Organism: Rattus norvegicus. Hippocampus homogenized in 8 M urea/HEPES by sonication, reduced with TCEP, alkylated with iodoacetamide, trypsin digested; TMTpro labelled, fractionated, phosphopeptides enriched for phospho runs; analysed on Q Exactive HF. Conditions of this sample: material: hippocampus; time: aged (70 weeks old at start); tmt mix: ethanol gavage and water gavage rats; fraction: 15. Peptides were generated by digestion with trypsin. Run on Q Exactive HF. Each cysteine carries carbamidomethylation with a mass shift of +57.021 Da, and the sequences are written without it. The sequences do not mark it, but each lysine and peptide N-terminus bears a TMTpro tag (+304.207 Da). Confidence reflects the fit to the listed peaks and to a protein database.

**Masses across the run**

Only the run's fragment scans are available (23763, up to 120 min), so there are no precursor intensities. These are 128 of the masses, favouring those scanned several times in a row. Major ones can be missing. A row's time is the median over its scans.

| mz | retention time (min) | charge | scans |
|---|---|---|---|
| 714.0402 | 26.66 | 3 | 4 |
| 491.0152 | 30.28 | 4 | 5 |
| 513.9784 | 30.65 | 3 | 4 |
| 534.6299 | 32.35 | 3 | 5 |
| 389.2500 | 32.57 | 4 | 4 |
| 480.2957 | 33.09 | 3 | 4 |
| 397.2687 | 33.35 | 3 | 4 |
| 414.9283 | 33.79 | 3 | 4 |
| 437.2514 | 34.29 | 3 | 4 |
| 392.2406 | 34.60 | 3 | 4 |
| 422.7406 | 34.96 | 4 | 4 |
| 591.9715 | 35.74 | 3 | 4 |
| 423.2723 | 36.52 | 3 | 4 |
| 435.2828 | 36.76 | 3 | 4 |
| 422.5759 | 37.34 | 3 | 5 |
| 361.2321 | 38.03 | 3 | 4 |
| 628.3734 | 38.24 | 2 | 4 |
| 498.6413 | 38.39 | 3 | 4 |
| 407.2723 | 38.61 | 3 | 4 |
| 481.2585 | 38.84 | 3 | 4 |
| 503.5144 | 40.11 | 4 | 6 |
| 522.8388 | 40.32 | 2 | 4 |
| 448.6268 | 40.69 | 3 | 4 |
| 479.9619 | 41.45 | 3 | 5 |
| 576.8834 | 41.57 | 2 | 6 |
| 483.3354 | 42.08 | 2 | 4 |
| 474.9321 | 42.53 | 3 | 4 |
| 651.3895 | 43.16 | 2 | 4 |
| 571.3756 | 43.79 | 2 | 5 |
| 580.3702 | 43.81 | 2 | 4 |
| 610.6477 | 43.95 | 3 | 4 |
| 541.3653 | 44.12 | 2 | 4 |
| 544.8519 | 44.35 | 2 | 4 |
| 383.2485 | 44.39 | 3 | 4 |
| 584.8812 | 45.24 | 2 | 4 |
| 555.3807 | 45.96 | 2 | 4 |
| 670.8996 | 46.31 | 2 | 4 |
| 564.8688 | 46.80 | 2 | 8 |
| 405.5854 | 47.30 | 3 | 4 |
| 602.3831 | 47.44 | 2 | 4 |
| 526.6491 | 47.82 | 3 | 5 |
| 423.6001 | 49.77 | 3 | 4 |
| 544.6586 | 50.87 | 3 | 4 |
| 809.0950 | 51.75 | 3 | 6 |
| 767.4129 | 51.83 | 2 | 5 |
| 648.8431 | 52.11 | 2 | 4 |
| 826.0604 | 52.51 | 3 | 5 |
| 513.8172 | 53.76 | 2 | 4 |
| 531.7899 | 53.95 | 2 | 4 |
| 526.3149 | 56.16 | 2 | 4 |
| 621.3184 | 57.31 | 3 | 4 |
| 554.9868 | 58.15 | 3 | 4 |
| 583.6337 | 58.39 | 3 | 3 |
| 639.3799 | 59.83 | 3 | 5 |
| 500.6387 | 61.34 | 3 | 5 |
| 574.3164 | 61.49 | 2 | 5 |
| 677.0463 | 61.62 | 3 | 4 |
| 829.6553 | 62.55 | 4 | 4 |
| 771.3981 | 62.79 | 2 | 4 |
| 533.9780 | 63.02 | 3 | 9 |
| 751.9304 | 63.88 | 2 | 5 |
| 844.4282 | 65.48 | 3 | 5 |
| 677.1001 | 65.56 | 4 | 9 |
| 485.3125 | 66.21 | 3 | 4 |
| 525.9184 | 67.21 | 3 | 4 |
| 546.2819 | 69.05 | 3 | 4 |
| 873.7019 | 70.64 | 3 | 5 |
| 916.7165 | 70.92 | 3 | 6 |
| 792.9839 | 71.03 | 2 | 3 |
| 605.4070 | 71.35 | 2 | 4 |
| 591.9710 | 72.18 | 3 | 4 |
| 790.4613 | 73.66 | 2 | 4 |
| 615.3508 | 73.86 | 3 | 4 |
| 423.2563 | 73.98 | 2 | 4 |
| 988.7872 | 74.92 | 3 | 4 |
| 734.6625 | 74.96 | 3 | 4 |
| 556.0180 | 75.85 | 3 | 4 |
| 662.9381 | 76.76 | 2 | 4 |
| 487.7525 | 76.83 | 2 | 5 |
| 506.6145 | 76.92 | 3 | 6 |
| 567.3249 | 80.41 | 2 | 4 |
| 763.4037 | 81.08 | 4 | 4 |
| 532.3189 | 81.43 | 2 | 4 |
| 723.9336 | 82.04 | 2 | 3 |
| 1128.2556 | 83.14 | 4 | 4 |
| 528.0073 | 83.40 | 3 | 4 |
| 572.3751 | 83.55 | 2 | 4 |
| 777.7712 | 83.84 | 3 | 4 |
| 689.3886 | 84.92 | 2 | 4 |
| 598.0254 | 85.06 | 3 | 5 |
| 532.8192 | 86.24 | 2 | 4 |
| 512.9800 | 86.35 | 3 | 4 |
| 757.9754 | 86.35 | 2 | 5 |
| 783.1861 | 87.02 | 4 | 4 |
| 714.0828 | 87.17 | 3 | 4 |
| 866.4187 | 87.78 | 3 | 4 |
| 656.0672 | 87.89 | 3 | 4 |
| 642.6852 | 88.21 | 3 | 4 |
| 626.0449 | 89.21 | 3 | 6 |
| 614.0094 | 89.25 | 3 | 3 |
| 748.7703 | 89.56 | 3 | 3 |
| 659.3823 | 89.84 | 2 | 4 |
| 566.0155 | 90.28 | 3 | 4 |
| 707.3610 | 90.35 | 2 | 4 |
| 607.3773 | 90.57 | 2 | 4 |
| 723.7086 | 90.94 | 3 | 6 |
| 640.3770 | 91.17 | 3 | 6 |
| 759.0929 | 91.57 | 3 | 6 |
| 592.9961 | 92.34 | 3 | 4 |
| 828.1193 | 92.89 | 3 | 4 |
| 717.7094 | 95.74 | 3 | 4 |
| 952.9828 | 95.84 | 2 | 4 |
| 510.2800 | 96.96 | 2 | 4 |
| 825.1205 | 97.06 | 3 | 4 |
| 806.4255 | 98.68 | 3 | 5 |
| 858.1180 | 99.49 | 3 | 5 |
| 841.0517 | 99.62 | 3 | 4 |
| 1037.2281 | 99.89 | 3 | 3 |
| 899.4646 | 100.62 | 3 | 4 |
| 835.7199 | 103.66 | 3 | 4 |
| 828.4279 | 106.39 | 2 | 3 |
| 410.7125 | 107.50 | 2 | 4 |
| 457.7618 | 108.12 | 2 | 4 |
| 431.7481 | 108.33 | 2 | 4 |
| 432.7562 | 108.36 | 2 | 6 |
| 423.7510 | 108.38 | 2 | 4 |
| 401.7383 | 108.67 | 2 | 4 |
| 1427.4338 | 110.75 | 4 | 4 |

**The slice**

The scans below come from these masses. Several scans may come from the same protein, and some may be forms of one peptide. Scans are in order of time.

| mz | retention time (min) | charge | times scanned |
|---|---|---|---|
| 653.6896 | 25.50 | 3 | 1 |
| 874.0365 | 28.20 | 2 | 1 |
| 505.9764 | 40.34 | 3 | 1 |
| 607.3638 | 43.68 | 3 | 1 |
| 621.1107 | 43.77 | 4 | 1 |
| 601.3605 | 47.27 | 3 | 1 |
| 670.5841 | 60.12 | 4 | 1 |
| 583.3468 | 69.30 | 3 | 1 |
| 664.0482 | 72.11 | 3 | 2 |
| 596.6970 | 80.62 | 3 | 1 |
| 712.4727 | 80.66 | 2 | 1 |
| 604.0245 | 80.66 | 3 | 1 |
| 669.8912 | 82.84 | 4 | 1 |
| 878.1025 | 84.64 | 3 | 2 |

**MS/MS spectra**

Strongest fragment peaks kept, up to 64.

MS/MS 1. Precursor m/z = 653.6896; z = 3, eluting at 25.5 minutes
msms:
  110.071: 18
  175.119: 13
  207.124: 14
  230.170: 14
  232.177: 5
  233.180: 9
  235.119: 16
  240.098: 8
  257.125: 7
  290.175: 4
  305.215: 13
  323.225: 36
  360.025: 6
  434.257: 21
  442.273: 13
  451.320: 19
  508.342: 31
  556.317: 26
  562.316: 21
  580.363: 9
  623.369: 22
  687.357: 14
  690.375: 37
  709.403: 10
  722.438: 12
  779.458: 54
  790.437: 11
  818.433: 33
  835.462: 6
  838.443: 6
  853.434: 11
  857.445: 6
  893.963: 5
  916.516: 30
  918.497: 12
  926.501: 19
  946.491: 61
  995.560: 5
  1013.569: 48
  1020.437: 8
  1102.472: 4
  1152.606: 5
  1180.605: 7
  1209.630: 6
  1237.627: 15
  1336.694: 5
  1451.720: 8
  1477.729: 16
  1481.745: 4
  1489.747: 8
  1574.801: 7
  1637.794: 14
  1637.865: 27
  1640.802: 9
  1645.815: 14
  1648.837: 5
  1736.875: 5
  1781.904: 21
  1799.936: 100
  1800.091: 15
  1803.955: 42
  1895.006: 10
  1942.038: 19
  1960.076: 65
Annotation: b5 at 946.491 | y5 at 779.458 | y7 at 1013.569 | b3 at 690.375 | b4 at 818.433 | y2 at 508.342 | y6 at 916.516 | y3 at 623.369 | b1 at 434.257 | b2 at 562.316 | y1 at 451.320 | immonium H at 110.071 | b8 at 1237.627 | intact tag at 305.215 | a5 at 918.497 | y4 at 722.438 | a4 at 790.437 | b10 at 1451.720 | b7 at 1180.605 | a8 at 1209.630 | a7 at 1152.606 | y7-H2O at 995.560 | b9 at 1336.694
Suggested sequence: EQQQQPHGVDGK
Est. probability: 99%
Protein: Transcription factor SOX-6 (Sox6, A0A0G2JTZ2)

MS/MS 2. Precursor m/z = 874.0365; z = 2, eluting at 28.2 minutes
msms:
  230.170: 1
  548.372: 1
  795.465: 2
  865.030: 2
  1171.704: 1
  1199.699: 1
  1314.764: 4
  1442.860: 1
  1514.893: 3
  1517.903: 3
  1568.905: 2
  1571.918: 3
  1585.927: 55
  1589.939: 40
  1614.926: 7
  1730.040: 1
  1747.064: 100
Annotation: prec at 1747.064 | prec-H2O²⁺ at 865.030
Suggested sequence: SELKHAK with a sodium ion in place of a proton (+21.982 Da); the site is not settled
Est. probability: 40%
Protein: Delta-1-pyrroline-5-carboxylate synthase (Aldh18a1, A0A8I6AAN3), if the peptide is right

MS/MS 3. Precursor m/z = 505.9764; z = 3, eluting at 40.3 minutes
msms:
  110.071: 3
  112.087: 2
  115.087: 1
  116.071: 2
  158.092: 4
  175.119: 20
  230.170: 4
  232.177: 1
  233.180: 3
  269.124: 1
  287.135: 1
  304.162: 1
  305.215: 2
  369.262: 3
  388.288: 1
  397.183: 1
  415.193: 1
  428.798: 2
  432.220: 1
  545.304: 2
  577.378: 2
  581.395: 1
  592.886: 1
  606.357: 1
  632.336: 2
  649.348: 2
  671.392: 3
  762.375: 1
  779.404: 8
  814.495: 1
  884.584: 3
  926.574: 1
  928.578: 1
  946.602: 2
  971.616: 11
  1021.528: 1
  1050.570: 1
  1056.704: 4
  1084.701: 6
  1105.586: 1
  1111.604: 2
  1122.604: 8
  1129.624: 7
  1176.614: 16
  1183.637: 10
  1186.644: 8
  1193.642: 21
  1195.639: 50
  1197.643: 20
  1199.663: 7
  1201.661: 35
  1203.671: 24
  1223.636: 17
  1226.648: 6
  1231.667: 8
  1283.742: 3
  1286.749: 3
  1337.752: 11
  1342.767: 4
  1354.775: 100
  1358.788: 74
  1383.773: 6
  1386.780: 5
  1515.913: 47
Annotation: prec at 1515.913 | y1 at 175.119 | b3 at 971.616 | y6 at 779.404 | b4 at 1084.701 | a4 at 1056.704 | y1-NH3 at 158.092 | b2 at 884.584 | b1²⁺ at 369.262 | intact tag at 305.215 | y5 at 632.336 | immonium R-NH3 at 112.087 | y4 at 545.304 | y2 at 304.162 | y3-NH3 at 415.193 | y3 at 432.220 | y6-NH3 at 762.375 | y2-NH3 at 287.135
Suggested sequence: KFSLQER
Est. probability: 90%
Protein: Calcium/calmodulin-dependent protein kinase kinase 1 (Camkk1, P97756)

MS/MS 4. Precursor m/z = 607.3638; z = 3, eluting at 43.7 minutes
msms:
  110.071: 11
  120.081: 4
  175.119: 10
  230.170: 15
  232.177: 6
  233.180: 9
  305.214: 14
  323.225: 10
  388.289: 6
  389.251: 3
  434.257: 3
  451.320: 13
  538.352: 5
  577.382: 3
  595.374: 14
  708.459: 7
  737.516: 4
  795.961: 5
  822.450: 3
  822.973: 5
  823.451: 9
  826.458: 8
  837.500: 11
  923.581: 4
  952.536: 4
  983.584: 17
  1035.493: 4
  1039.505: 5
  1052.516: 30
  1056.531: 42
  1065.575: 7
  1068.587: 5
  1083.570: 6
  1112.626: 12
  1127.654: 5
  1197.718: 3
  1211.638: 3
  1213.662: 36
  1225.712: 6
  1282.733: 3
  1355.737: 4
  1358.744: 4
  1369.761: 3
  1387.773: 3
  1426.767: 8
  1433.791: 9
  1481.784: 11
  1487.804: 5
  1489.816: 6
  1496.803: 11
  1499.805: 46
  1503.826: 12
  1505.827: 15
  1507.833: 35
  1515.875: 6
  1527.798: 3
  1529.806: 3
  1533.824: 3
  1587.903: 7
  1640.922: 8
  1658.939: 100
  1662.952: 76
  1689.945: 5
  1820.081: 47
Annotation: prec at 1820.081 | b3 at 983.584 | intact tag at 305.214 | y3 at 595.374 | y1 at 451.320 | b4 at 1112.626 | y5 at 837.500 | y4 at 708.459 | y7 at 1083.570 | b5 at 1225.712 | y2 at 538.352 | b1 at 737.516 | y6 at 952.536 | b6 at 1282.733 | b7 at 1369.761 | a5 at 1197.718
Suggested sequence: KMDELGSK
Est. probability: 90%
Protein: Claudin-11 (Cldn11, Q99P82)

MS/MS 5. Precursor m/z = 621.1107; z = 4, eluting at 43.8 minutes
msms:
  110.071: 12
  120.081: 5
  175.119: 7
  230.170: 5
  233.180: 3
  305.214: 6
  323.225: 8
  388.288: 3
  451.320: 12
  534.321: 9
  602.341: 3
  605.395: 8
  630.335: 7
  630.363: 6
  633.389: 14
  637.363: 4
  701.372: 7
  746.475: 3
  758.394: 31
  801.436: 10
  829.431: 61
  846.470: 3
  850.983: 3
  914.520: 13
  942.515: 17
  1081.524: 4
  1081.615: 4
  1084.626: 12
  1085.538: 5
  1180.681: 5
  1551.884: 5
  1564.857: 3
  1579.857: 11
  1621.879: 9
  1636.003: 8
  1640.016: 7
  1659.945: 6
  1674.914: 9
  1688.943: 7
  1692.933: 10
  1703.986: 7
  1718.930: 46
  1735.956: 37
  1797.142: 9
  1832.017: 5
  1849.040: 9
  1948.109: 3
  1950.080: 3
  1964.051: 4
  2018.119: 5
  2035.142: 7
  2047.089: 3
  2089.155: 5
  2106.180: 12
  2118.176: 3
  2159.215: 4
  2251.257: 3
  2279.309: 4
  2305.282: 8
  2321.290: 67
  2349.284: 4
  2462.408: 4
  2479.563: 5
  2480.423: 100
Annotation: y17-NH3 at 1718.930 | y17 at 1735.956 | b4 at 633.389 | y21 at 2106.180 | y16-NH3 at 1621.879 | b3 at 534.321 | y18 at 1849.040 | a4 at 605.395 | y20 at 2035.142 | y1 at 175.119 | intact tag at 305.214 | y6 at 630.363 | y18-NH3 at 1832.017 | y21-NH3 at 2089.155 | y11 at 1180.681 | b5 at 746.475 | y19 at 1948.109 | y15-NH3 at 1564.857
Suggested sequence: AASVIPGSASRPTPVRPSLSAR
Est. probability: 90%
Protein: Calcium/calmodulin-dependent protein kinase kinase 1 (Camkk1, P97756)

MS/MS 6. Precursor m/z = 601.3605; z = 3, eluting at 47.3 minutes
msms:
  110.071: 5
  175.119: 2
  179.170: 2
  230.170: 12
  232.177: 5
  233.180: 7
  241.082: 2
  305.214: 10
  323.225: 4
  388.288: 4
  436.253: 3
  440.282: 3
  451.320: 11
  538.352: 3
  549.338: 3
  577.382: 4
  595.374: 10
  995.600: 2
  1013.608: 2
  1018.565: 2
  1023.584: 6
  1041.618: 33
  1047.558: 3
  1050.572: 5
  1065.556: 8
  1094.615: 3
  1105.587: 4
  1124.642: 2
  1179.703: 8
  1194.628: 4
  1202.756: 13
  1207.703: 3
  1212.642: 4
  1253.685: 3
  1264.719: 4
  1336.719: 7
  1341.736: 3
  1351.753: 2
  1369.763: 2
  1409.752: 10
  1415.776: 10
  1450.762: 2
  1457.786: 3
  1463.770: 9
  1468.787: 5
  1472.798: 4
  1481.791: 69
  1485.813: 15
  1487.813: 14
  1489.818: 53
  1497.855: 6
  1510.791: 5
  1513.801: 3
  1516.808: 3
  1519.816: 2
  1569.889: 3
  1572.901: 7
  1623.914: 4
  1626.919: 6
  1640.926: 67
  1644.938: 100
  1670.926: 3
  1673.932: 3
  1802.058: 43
Annotation: prec at 1802.058 | y1 at 451.320 | y3 at 595.374 | intact tag at 305.214 | a5 at 1179.703 | y7 at 1065.556 | b6 at 1264.719 | b5 at 1207.703 | y2 at 538.352 | b4 at 1094.615 | b7 at 1351.753
Suggested sequence: KMDE(-h2o)LGSK
Est. probability: 20%
Lower-ranked matches: KMD(-h2o)ELGSK (confidence 20%)
Protein: Claudin-11 (Cldn11, Q99P82), if the peptide is right

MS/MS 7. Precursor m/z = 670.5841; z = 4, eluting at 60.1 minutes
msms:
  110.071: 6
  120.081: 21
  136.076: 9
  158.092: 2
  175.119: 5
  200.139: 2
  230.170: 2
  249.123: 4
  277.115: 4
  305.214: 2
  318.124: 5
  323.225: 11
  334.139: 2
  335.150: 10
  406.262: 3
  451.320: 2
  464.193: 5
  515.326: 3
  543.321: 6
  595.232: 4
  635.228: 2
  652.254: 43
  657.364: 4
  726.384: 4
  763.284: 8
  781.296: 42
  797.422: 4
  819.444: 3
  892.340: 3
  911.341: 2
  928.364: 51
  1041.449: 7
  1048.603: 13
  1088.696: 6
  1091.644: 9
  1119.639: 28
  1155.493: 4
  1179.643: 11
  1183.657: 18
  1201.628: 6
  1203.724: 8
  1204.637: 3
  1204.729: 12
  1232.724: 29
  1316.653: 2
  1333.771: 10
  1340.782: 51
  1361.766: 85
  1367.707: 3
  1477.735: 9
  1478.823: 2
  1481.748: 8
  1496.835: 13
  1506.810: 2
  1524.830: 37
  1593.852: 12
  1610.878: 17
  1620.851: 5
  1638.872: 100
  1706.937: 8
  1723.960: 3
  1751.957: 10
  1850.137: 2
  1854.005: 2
Annotation: no assignments
Suggested sequence: unknown

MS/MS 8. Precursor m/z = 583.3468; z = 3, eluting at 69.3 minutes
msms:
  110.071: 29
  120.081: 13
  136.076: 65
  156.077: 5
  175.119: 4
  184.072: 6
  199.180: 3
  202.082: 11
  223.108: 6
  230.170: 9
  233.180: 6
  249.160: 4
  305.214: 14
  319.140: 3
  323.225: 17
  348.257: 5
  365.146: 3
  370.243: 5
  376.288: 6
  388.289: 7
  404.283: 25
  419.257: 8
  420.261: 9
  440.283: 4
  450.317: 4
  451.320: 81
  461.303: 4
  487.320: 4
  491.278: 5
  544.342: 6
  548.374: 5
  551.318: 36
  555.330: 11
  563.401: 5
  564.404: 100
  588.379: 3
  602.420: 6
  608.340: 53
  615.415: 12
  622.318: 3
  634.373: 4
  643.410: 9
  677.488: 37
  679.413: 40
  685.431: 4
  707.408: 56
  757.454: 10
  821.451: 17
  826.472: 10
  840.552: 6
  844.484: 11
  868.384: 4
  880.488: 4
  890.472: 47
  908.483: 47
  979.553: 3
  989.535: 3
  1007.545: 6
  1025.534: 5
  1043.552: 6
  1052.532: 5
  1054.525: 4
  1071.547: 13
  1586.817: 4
Annotation: y2 at 564.404 | y1 at 451.320 | immonium Y at 136.076 | b4 at 707.408 | b3 at 608.340 | b6-H2O at 890.472 | b6 at 908.483 | a4 at 679.413 | y3 at 677.488 | b2 at 551.318 | b1 at 404.283 | b5 at 821.451 | intact tag at 305.214 | b7 at 1071.547 | b6-CH4SO at 844.484 | internal NS at 202.082 | b5-CH4SO at 757.454 | b4-CH4SO at 643.410 | internal NS-H2O at 184.072 | b7-CH4SO at 1007.545 | y4 at 840.552 | a7 at 1043.552 | b3-CH4SO at 544.342 | a1 at 376.288 | a6 at 880.488 | b7-NH3 at 1054.525 | b2-CH4SO at 487.320 | internal NSY at 365.146
Suggested sequence: VM(ox)GVNSYILK
Est. probability: 99%
Protein: RCG37273, isoform CRA_a (Uqcc1, M0RAB6)

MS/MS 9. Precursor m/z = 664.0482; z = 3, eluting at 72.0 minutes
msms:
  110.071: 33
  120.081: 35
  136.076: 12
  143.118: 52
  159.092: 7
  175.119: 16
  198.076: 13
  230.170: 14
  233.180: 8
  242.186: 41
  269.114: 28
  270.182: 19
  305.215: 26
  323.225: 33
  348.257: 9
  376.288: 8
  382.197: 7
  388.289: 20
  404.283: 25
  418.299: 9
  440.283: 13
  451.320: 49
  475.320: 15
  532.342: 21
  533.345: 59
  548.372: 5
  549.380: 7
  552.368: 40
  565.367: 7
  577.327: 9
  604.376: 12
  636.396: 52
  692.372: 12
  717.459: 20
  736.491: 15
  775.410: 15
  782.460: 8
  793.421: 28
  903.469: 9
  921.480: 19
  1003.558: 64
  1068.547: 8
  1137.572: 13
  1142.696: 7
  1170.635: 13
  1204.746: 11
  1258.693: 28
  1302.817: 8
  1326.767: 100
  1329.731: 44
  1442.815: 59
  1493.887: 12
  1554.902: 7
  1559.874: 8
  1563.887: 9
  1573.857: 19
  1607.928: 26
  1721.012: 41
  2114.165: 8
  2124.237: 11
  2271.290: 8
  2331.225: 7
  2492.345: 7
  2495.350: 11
Annotation: y1 at 451.320 | y2 at 552.368 | immonium F at 120.081 | b5 at 793.421 | intact tag at 305.215 | b1 at 404.283 | b6 at 921.480 | b2 at 475.320 | y4 at 736.491 | b5-H2O at 775.410 | b8-H2O at 1137.572 | b4 at 692.372 | b6-H2O at 903.469 | b7 at 1068.547 | a1 at 376.288
Suggested sequence: VACGTQFSVALTK
Est. probability: 98%
Protein: HECT and RLD domain containing E3 ubiquitin protein ligase family member 1 (Herc1, A0A0G2JTT6)

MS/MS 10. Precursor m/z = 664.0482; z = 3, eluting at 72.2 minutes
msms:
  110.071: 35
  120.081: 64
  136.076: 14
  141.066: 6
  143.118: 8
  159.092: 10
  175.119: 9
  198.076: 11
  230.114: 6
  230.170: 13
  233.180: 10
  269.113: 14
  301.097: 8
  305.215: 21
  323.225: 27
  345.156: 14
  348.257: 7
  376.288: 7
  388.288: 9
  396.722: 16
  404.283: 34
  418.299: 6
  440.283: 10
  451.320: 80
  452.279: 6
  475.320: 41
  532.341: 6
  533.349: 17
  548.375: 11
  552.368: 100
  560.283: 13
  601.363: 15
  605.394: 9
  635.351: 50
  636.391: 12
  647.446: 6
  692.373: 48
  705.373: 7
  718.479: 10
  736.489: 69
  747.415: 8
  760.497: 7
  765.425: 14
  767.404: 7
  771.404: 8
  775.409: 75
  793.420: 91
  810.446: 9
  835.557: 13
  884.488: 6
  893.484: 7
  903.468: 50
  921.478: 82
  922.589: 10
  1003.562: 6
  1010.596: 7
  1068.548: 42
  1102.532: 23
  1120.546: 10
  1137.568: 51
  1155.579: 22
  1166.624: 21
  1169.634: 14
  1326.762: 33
The same precursor as scan 9 and at about the same time. Recurring here: that scan's b2, b4, b5, b6, b7, y1, y2 and y4.
Annotation: y2 at 552.368 | b5 at 793.420 | b6 at 921.478 | y1 at 451.320 | b5-H2O at 775.409 | y4 at 736.489 | immonium F at 120.081 | b8-H2O at 1137.568 | b3 at 635.351 | b6-H2O at 903.468 | b4 at 692.373 | b7 at 1068.548 | b2 at 475.320 | b1 at 404.283 | b8 at 1155.579 | intact tag at 305.215 | a5 at 765.425 | y5 at 835.557 | y6 at 922.589 | y4-H2O at 718.479 | a6 at 893.484 | a1 at 376.288 | y3-H2O at 647.446 | internal TQ at 230.114
Suggested sequence: VACGTQFSVALTK
Est. probability: 99%
Protein: HECT and RLD domain containing E3 ubiquitin protein ligase family member 1 (Herc1, A0A0G2JTT6)

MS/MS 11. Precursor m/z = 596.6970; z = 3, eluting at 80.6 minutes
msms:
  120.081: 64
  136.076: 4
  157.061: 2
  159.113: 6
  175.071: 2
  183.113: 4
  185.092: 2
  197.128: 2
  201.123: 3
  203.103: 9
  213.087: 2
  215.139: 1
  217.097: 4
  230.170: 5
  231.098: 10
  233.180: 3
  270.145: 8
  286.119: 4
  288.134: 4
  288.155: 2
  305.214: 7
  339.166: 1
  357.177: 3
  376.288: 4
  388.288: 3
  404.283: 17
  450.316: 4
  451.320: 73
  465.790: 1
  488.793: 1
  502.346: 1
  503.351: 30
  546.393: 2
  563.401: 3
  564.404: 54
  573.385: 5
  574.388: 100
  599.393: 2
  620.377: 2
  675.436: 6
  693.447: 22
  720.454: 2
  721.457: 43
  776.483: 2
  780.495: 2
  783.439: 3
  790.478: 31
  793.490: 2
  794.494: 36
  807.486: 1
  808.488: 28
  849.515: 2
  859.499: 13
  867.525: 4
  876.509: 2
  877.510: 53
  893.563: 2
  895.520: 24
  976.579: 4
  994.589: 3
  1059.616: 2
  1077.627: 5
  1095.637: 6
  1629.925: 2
Annotation: b3 at 574.388 | y1 at 451.320 | immonium F at 120.081 | y2 at 564.404 | b6-H2O at 877.510 | b4 at 721.457 | y4 at 794.494 | b5-H2O at 790.478 | b2 at 503.351 | b5 at 808.488 | b6 at 895.520 | y3 at 693.447 | b1 at 404.283 | internal TE at 231.098 | internal TE-CO at 203.103 | internal SVT-H2O at 270.145 | intact tag at 305.214 | y3-H2O at 675.436 | b8 at 1095.637 | b8-H2O at 1077.627 | b7-H2O at 976.579 | internal VT-H2O at 183.113 | a1 at 376.288 | a6 at 867.525 | internal VT at 201.123 | b7 at 994.589 | internal SVT at 288.155 | internal SS-H2O at 157.061 | a3 at 546.393 | y4-H2O at 776.483 | internal TE-H2O at 213.087 | a5 at 780.495 | internal SS at 175.071 | y5 at 893.563
Suggested sequence: VVAFSSVTELK
Est. probability: 99%
Protein: ATP-dependent 6-phosphofructokinase, liver type (Pfkl, P30835)

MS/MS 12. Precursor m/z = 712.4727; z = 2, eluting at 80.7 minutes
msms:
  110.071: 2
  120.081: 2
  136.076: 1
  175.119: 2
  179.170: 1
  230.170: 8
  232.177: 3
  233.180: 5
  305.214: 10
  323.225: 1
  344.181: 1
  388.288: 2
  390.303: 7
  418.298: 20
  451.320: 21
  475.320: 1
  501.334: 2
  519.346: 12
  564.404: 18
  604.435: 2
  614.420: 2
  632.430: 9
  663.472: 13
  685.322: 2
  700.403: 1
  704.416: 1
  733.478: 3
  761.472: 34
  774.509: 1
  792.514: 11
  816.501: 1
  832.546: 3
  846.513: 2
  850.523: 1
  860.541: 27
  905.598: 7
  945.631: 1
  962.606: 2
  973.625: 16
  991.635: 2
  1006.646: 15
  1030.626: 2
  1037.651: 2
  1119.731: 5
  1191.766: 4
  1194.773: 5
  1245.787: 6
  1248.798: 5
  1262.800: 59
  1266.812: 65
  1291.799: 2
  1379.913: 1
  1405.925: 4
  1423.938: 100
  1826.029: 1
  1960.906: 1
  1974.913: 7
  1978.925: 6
Annotation: prec at 1423.938 | b4 at 761.472 | b5 at 860.541 | y1 at 451.320 | b1 at 418.298 | y2 at 564.404 | b6 at 973.625 | y6 at 1006.646 | y3 at 663.472 | b2 at 519.346 | y4 at 792.514 | intact tag at 305.214 | b3 at 632.430 | y5 at 905.598 | a1 at 390.303 | a4 at 733.478 | a5 at 832.546 | b3-H2O at 614.420 | a3 at 604.435 | b2-H2O at 501.334 | y4-H2O at 774.509 | internal TLE at 344.181 | a6 at 945.631
Suggested sequence: LTLEVLK
Est. probability: 99%
Protein: Histidine ammonia-lyase (Hal, P21213)

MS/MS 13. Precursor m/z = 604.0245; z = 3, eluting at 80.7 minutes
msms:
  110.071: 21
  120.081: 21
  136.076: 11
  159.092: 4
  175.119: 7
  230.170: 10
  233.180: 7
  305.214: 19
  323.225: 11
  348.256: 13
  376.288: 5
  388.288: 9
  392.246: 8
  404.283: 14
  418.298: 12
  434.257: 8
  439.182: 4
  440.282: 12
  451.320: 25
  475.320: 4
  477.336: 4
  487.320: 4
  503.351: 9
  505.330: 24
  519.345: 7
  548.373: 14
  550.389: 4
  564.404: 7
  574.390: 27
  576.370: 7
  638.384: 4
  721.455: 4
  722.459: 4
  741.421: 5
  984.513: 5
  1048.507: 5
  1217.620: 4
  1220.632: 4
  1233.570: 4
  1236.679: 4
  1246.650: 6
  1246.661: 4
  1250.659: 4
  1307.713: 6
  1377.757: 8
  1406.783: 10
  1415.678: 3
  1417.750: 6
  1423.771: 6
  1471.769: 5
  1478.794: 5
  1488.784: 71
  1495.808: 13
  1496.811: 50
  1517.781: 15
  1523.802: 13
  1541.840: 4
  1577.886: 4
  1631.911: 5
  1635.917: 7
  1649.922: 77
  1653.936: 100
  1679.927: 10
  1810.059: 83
Relative to scan 11, this peptide measures about 21.98 Da heavier. Shared peaks include scan 11's b1, b2, b3, b4, y1 and y2.
Annotation: prec at 1810.059 | b3 at 574.390 | y1 at 451.320 | immonium F at 120.081 | intact tag at 305.214 | b1 at 404.283 | y10 at 1406.783 | b2 at 503.351 | y2 at 564.404 | y9 at 1307.713 | a1 at 376.288 | b9 at 1246.661 | b4 at 721.455 | y8 at 1236.679
Suggested sequence: VVAFSSVTELK with a sodium ion in place of a proton (+21.982 Da) (unlocalised)
Est. probability: 90%
Protein: ATP-dependent 6-phosphofructokinase, liver type (Pfkl, P30835)

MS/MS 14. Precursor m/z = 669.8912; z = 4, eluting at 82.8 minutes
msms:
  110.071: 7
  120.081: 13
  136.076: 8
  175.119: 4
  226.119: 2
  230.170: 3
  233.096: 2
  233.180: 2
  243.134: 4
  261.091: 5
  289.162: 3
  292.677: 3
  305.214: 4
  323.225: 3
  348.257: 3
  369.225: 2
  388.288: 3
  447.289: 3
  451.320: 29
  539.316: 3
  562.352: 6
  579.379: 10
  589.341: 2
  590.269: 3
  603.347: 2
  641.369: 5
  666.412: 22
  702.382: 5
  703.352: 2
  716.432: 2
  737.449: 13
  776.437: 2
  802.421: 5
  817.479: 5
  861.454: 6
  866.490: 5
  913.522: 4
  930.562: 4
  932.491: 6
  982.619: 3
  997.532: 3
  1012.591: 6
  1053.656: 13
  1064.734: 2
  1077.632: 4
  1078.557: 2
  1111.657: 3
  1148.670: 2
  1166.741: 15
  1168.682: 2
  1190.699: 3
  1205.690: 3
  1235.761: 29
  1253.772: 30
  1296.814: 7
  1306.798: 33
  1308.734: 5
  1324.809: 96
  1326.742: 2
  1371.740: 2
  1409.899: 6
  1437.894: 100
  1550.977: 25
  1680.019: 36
Annotation: b9 at 1437.894 | b8 at 1324.809 | b11 at 1680.019 | b8-H2O at 1306.798 | b7 at 1253.772 | y1 at 451.320 | b7-H2O at 1235.761 | b10 at 1550.977 | y3 at 666.412 | b6 at 1166.741 | b5 at 1053.656 | y4 at 737.449 | y2 at 579.379 | a8 at 1296.814 | a9 at 1409.899 | y2-NH3 at 562.352 | y5 at 866.490 | internal EM at 261.091 | intact tag at 305.214 | internal LE at 243.134 | y6 at 997.532 | b4 at 982.619 | y4²⁺ at 369.225 | internal EM-CO at 233.096
Suggested sequence: KGTSALSALLEMEASQK
Est. probability: 99%
Protein: GATOR1 complex protein DEPDC5 (Depdc5, A0A8I5YBC5)

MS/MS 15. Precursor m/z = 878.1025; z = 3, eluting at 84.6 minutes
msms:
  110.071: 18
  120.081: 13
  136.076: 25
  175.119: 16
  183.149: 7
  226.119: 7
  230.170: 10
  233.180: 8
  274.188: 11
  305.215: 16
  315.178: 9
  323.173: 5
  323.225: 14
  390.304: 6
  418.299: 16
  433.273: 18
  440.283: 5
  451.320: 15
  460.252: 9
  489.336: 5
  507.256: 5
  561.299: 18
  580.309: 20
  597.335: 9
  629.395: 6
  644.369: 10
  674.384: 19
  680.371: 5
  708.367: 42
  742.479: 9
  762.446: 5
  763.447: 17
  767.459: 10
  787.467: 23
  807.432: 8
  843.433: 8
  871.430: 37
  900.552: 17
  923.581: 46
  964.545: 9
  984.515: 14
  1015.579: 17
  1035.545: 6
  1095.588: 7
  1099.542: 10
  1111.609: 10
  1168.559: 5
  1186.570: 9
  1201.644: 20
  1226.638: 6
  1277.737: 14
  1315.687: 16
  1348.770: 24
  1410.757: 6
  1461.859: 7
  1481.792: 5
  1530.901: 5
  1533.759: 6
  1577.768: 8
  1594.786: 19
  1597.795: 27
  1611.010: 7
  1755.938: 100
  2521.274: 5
Annotation: b3 at 708.367 | b4 at 871.430 | immonium Y at 136.076 | y7 at 787.467 | y11 at 1201.644 | b2 at 580.309 | y6 at 674.384 | b1 at 433.273 | y5 at 561.299 | y9 at 1015.579 | y8 at 900.552 | y12 at 1315.687 | y1 at 175.119 | intact tag at 305.215 | b5 at 984.515 | y2 at 274.188 | b6 at 1099.542 | b3-CH4SO at 644.369 | b7 at 1186.570 | y4 at 460.252 | b4-CH4SO at 807.432 | a4 at 843.433 | b6-CH4SO at 1035.545 | y14 at 1533.759 | a3 at 680.371 | b7-H2O at 1168.559
Suggested sequence: QM(ox)QYLDSMNGEDLLLTGEVR
Est. probability: 99%
Protein: RCG37273, isoform CRA_a (Uqcc1, M0RAB6)

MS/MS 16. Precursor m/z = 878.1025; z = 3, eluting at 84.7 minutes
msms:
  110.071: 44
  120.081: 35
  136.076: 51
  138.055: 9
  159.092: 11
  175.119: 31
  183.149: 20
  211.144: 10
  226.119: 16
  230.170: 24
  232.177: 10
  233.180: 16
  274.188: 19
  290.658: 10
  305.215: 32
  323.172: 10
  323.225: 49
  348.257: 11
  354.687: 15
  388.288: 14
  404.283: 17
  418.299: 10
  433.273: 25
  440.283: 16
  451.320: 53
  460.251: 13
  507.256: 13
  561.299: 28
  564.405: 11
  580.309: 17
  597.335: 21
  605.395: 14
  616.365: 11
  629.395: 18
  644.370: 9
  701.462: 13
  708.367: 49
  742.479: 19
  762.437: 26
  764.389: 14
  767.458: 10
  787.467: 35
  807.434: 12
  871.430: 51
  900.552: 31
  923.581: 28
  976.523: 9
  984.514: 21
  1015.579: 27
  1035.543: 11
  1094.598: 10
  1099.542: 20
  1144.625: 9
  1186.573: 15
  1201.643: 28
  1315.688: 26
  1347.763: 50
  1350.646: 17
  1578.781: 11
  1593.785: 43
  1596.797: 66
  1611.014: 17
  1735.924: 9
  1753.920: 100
Same precursor as scan 15 and at about the same time. Shared peaks include scan 15's y2, y4, y5, y7, y8, y9, y11 and y12.
Annotation: b4 at 871.430 | immonium Y at 136.076 | b3 at 708.367 | y7 at 787.467 | intact tag at 305.215 | y1 at 175.119 | y8 at 900.552 | y11 at 1201.643 | y5 at 561.299 | y9 at 1015.579 | y12 at 1315.688 | b1 at 433.273 | b5 at 984.514 | b6 at 1099.542 | y2 at 274.188 | b2 at 580.309 | b7 at 1186.573 | y4 at 460.251 | b4-CH4SO at 807.434 | b6-CH4SO at 1035.543 | y10 at 1144.625 | b3-CH4SO at 644.370
Suggested sequence: QM(ox)QYLDSMNGEDLLLTGEVR
Est. probability: 99%
Protein: RCG37273, isoform CRA_a (Uqcc1, M0RAB6)

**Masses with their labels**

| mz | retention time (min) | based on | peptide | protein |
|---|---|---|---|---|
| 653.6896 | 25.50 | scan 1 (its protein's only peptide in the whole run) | EQQQQPHGVDGK | Sox6 (rests on one peptide) |
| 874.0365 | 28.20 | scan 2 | SELKHAK, carrying a sodium ion in place of a proton (+21.982 Da) at an undetermined site (only a guess) | Aldh18a1, if the peptide is right |
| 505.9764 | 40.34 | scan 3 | KFSLQER | Camkk1 |
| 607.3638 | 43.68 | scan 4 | KMDELGSK | Cldn11 |
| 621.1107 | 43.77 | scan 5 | AASVIPGSASRPTPVRPSLSAR | Camkk1 |
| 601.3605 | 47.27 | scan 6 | KMDE(-h2o)LGSK (only a guess) | Cldn11, if the peptide is right |
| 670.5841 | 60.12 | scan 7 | unknown | - |
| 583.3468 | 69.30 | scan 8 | VM(ox)GVNSYILK | Uqcc1 |
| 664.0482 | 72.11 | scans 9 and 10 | VACGTQFSVALTK | Herc1 |
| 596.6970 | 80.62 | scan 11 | VVAFSSVTELK | Pfkl |
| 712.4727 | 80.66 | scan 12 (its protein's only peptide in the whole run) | LTLEVLK | Hal (rests on one peptide) |
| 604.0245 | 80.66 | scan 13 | VVAFSSVTELK plus a sodium ion in place of a proton (+21.982 Da), site not determined | Pfkl |
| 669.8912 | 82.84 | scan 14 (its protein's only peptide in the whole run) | KGTSALSALLEMEASQK | Depdc5 (rests on one peptide) |
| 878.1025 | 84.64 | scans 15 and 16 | QM(ox)QYLDSMNGEDLLLTGEVR | Uqcc1 |

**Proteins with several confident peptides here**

- Scans 3 and 5: 2 peptides of Calcium/calmodulin-dependent protein kinase kinase 1 (Camkk1, P97756). These scans cover residues 50-78 of its 505 residues.
- Scans 8, 15 and 16: 2 peptides of RCG37273, isoform CRA_a (Uqcc1, M0RAB6). These scans cover residues 189-198 and 255-274 of its 299 residues.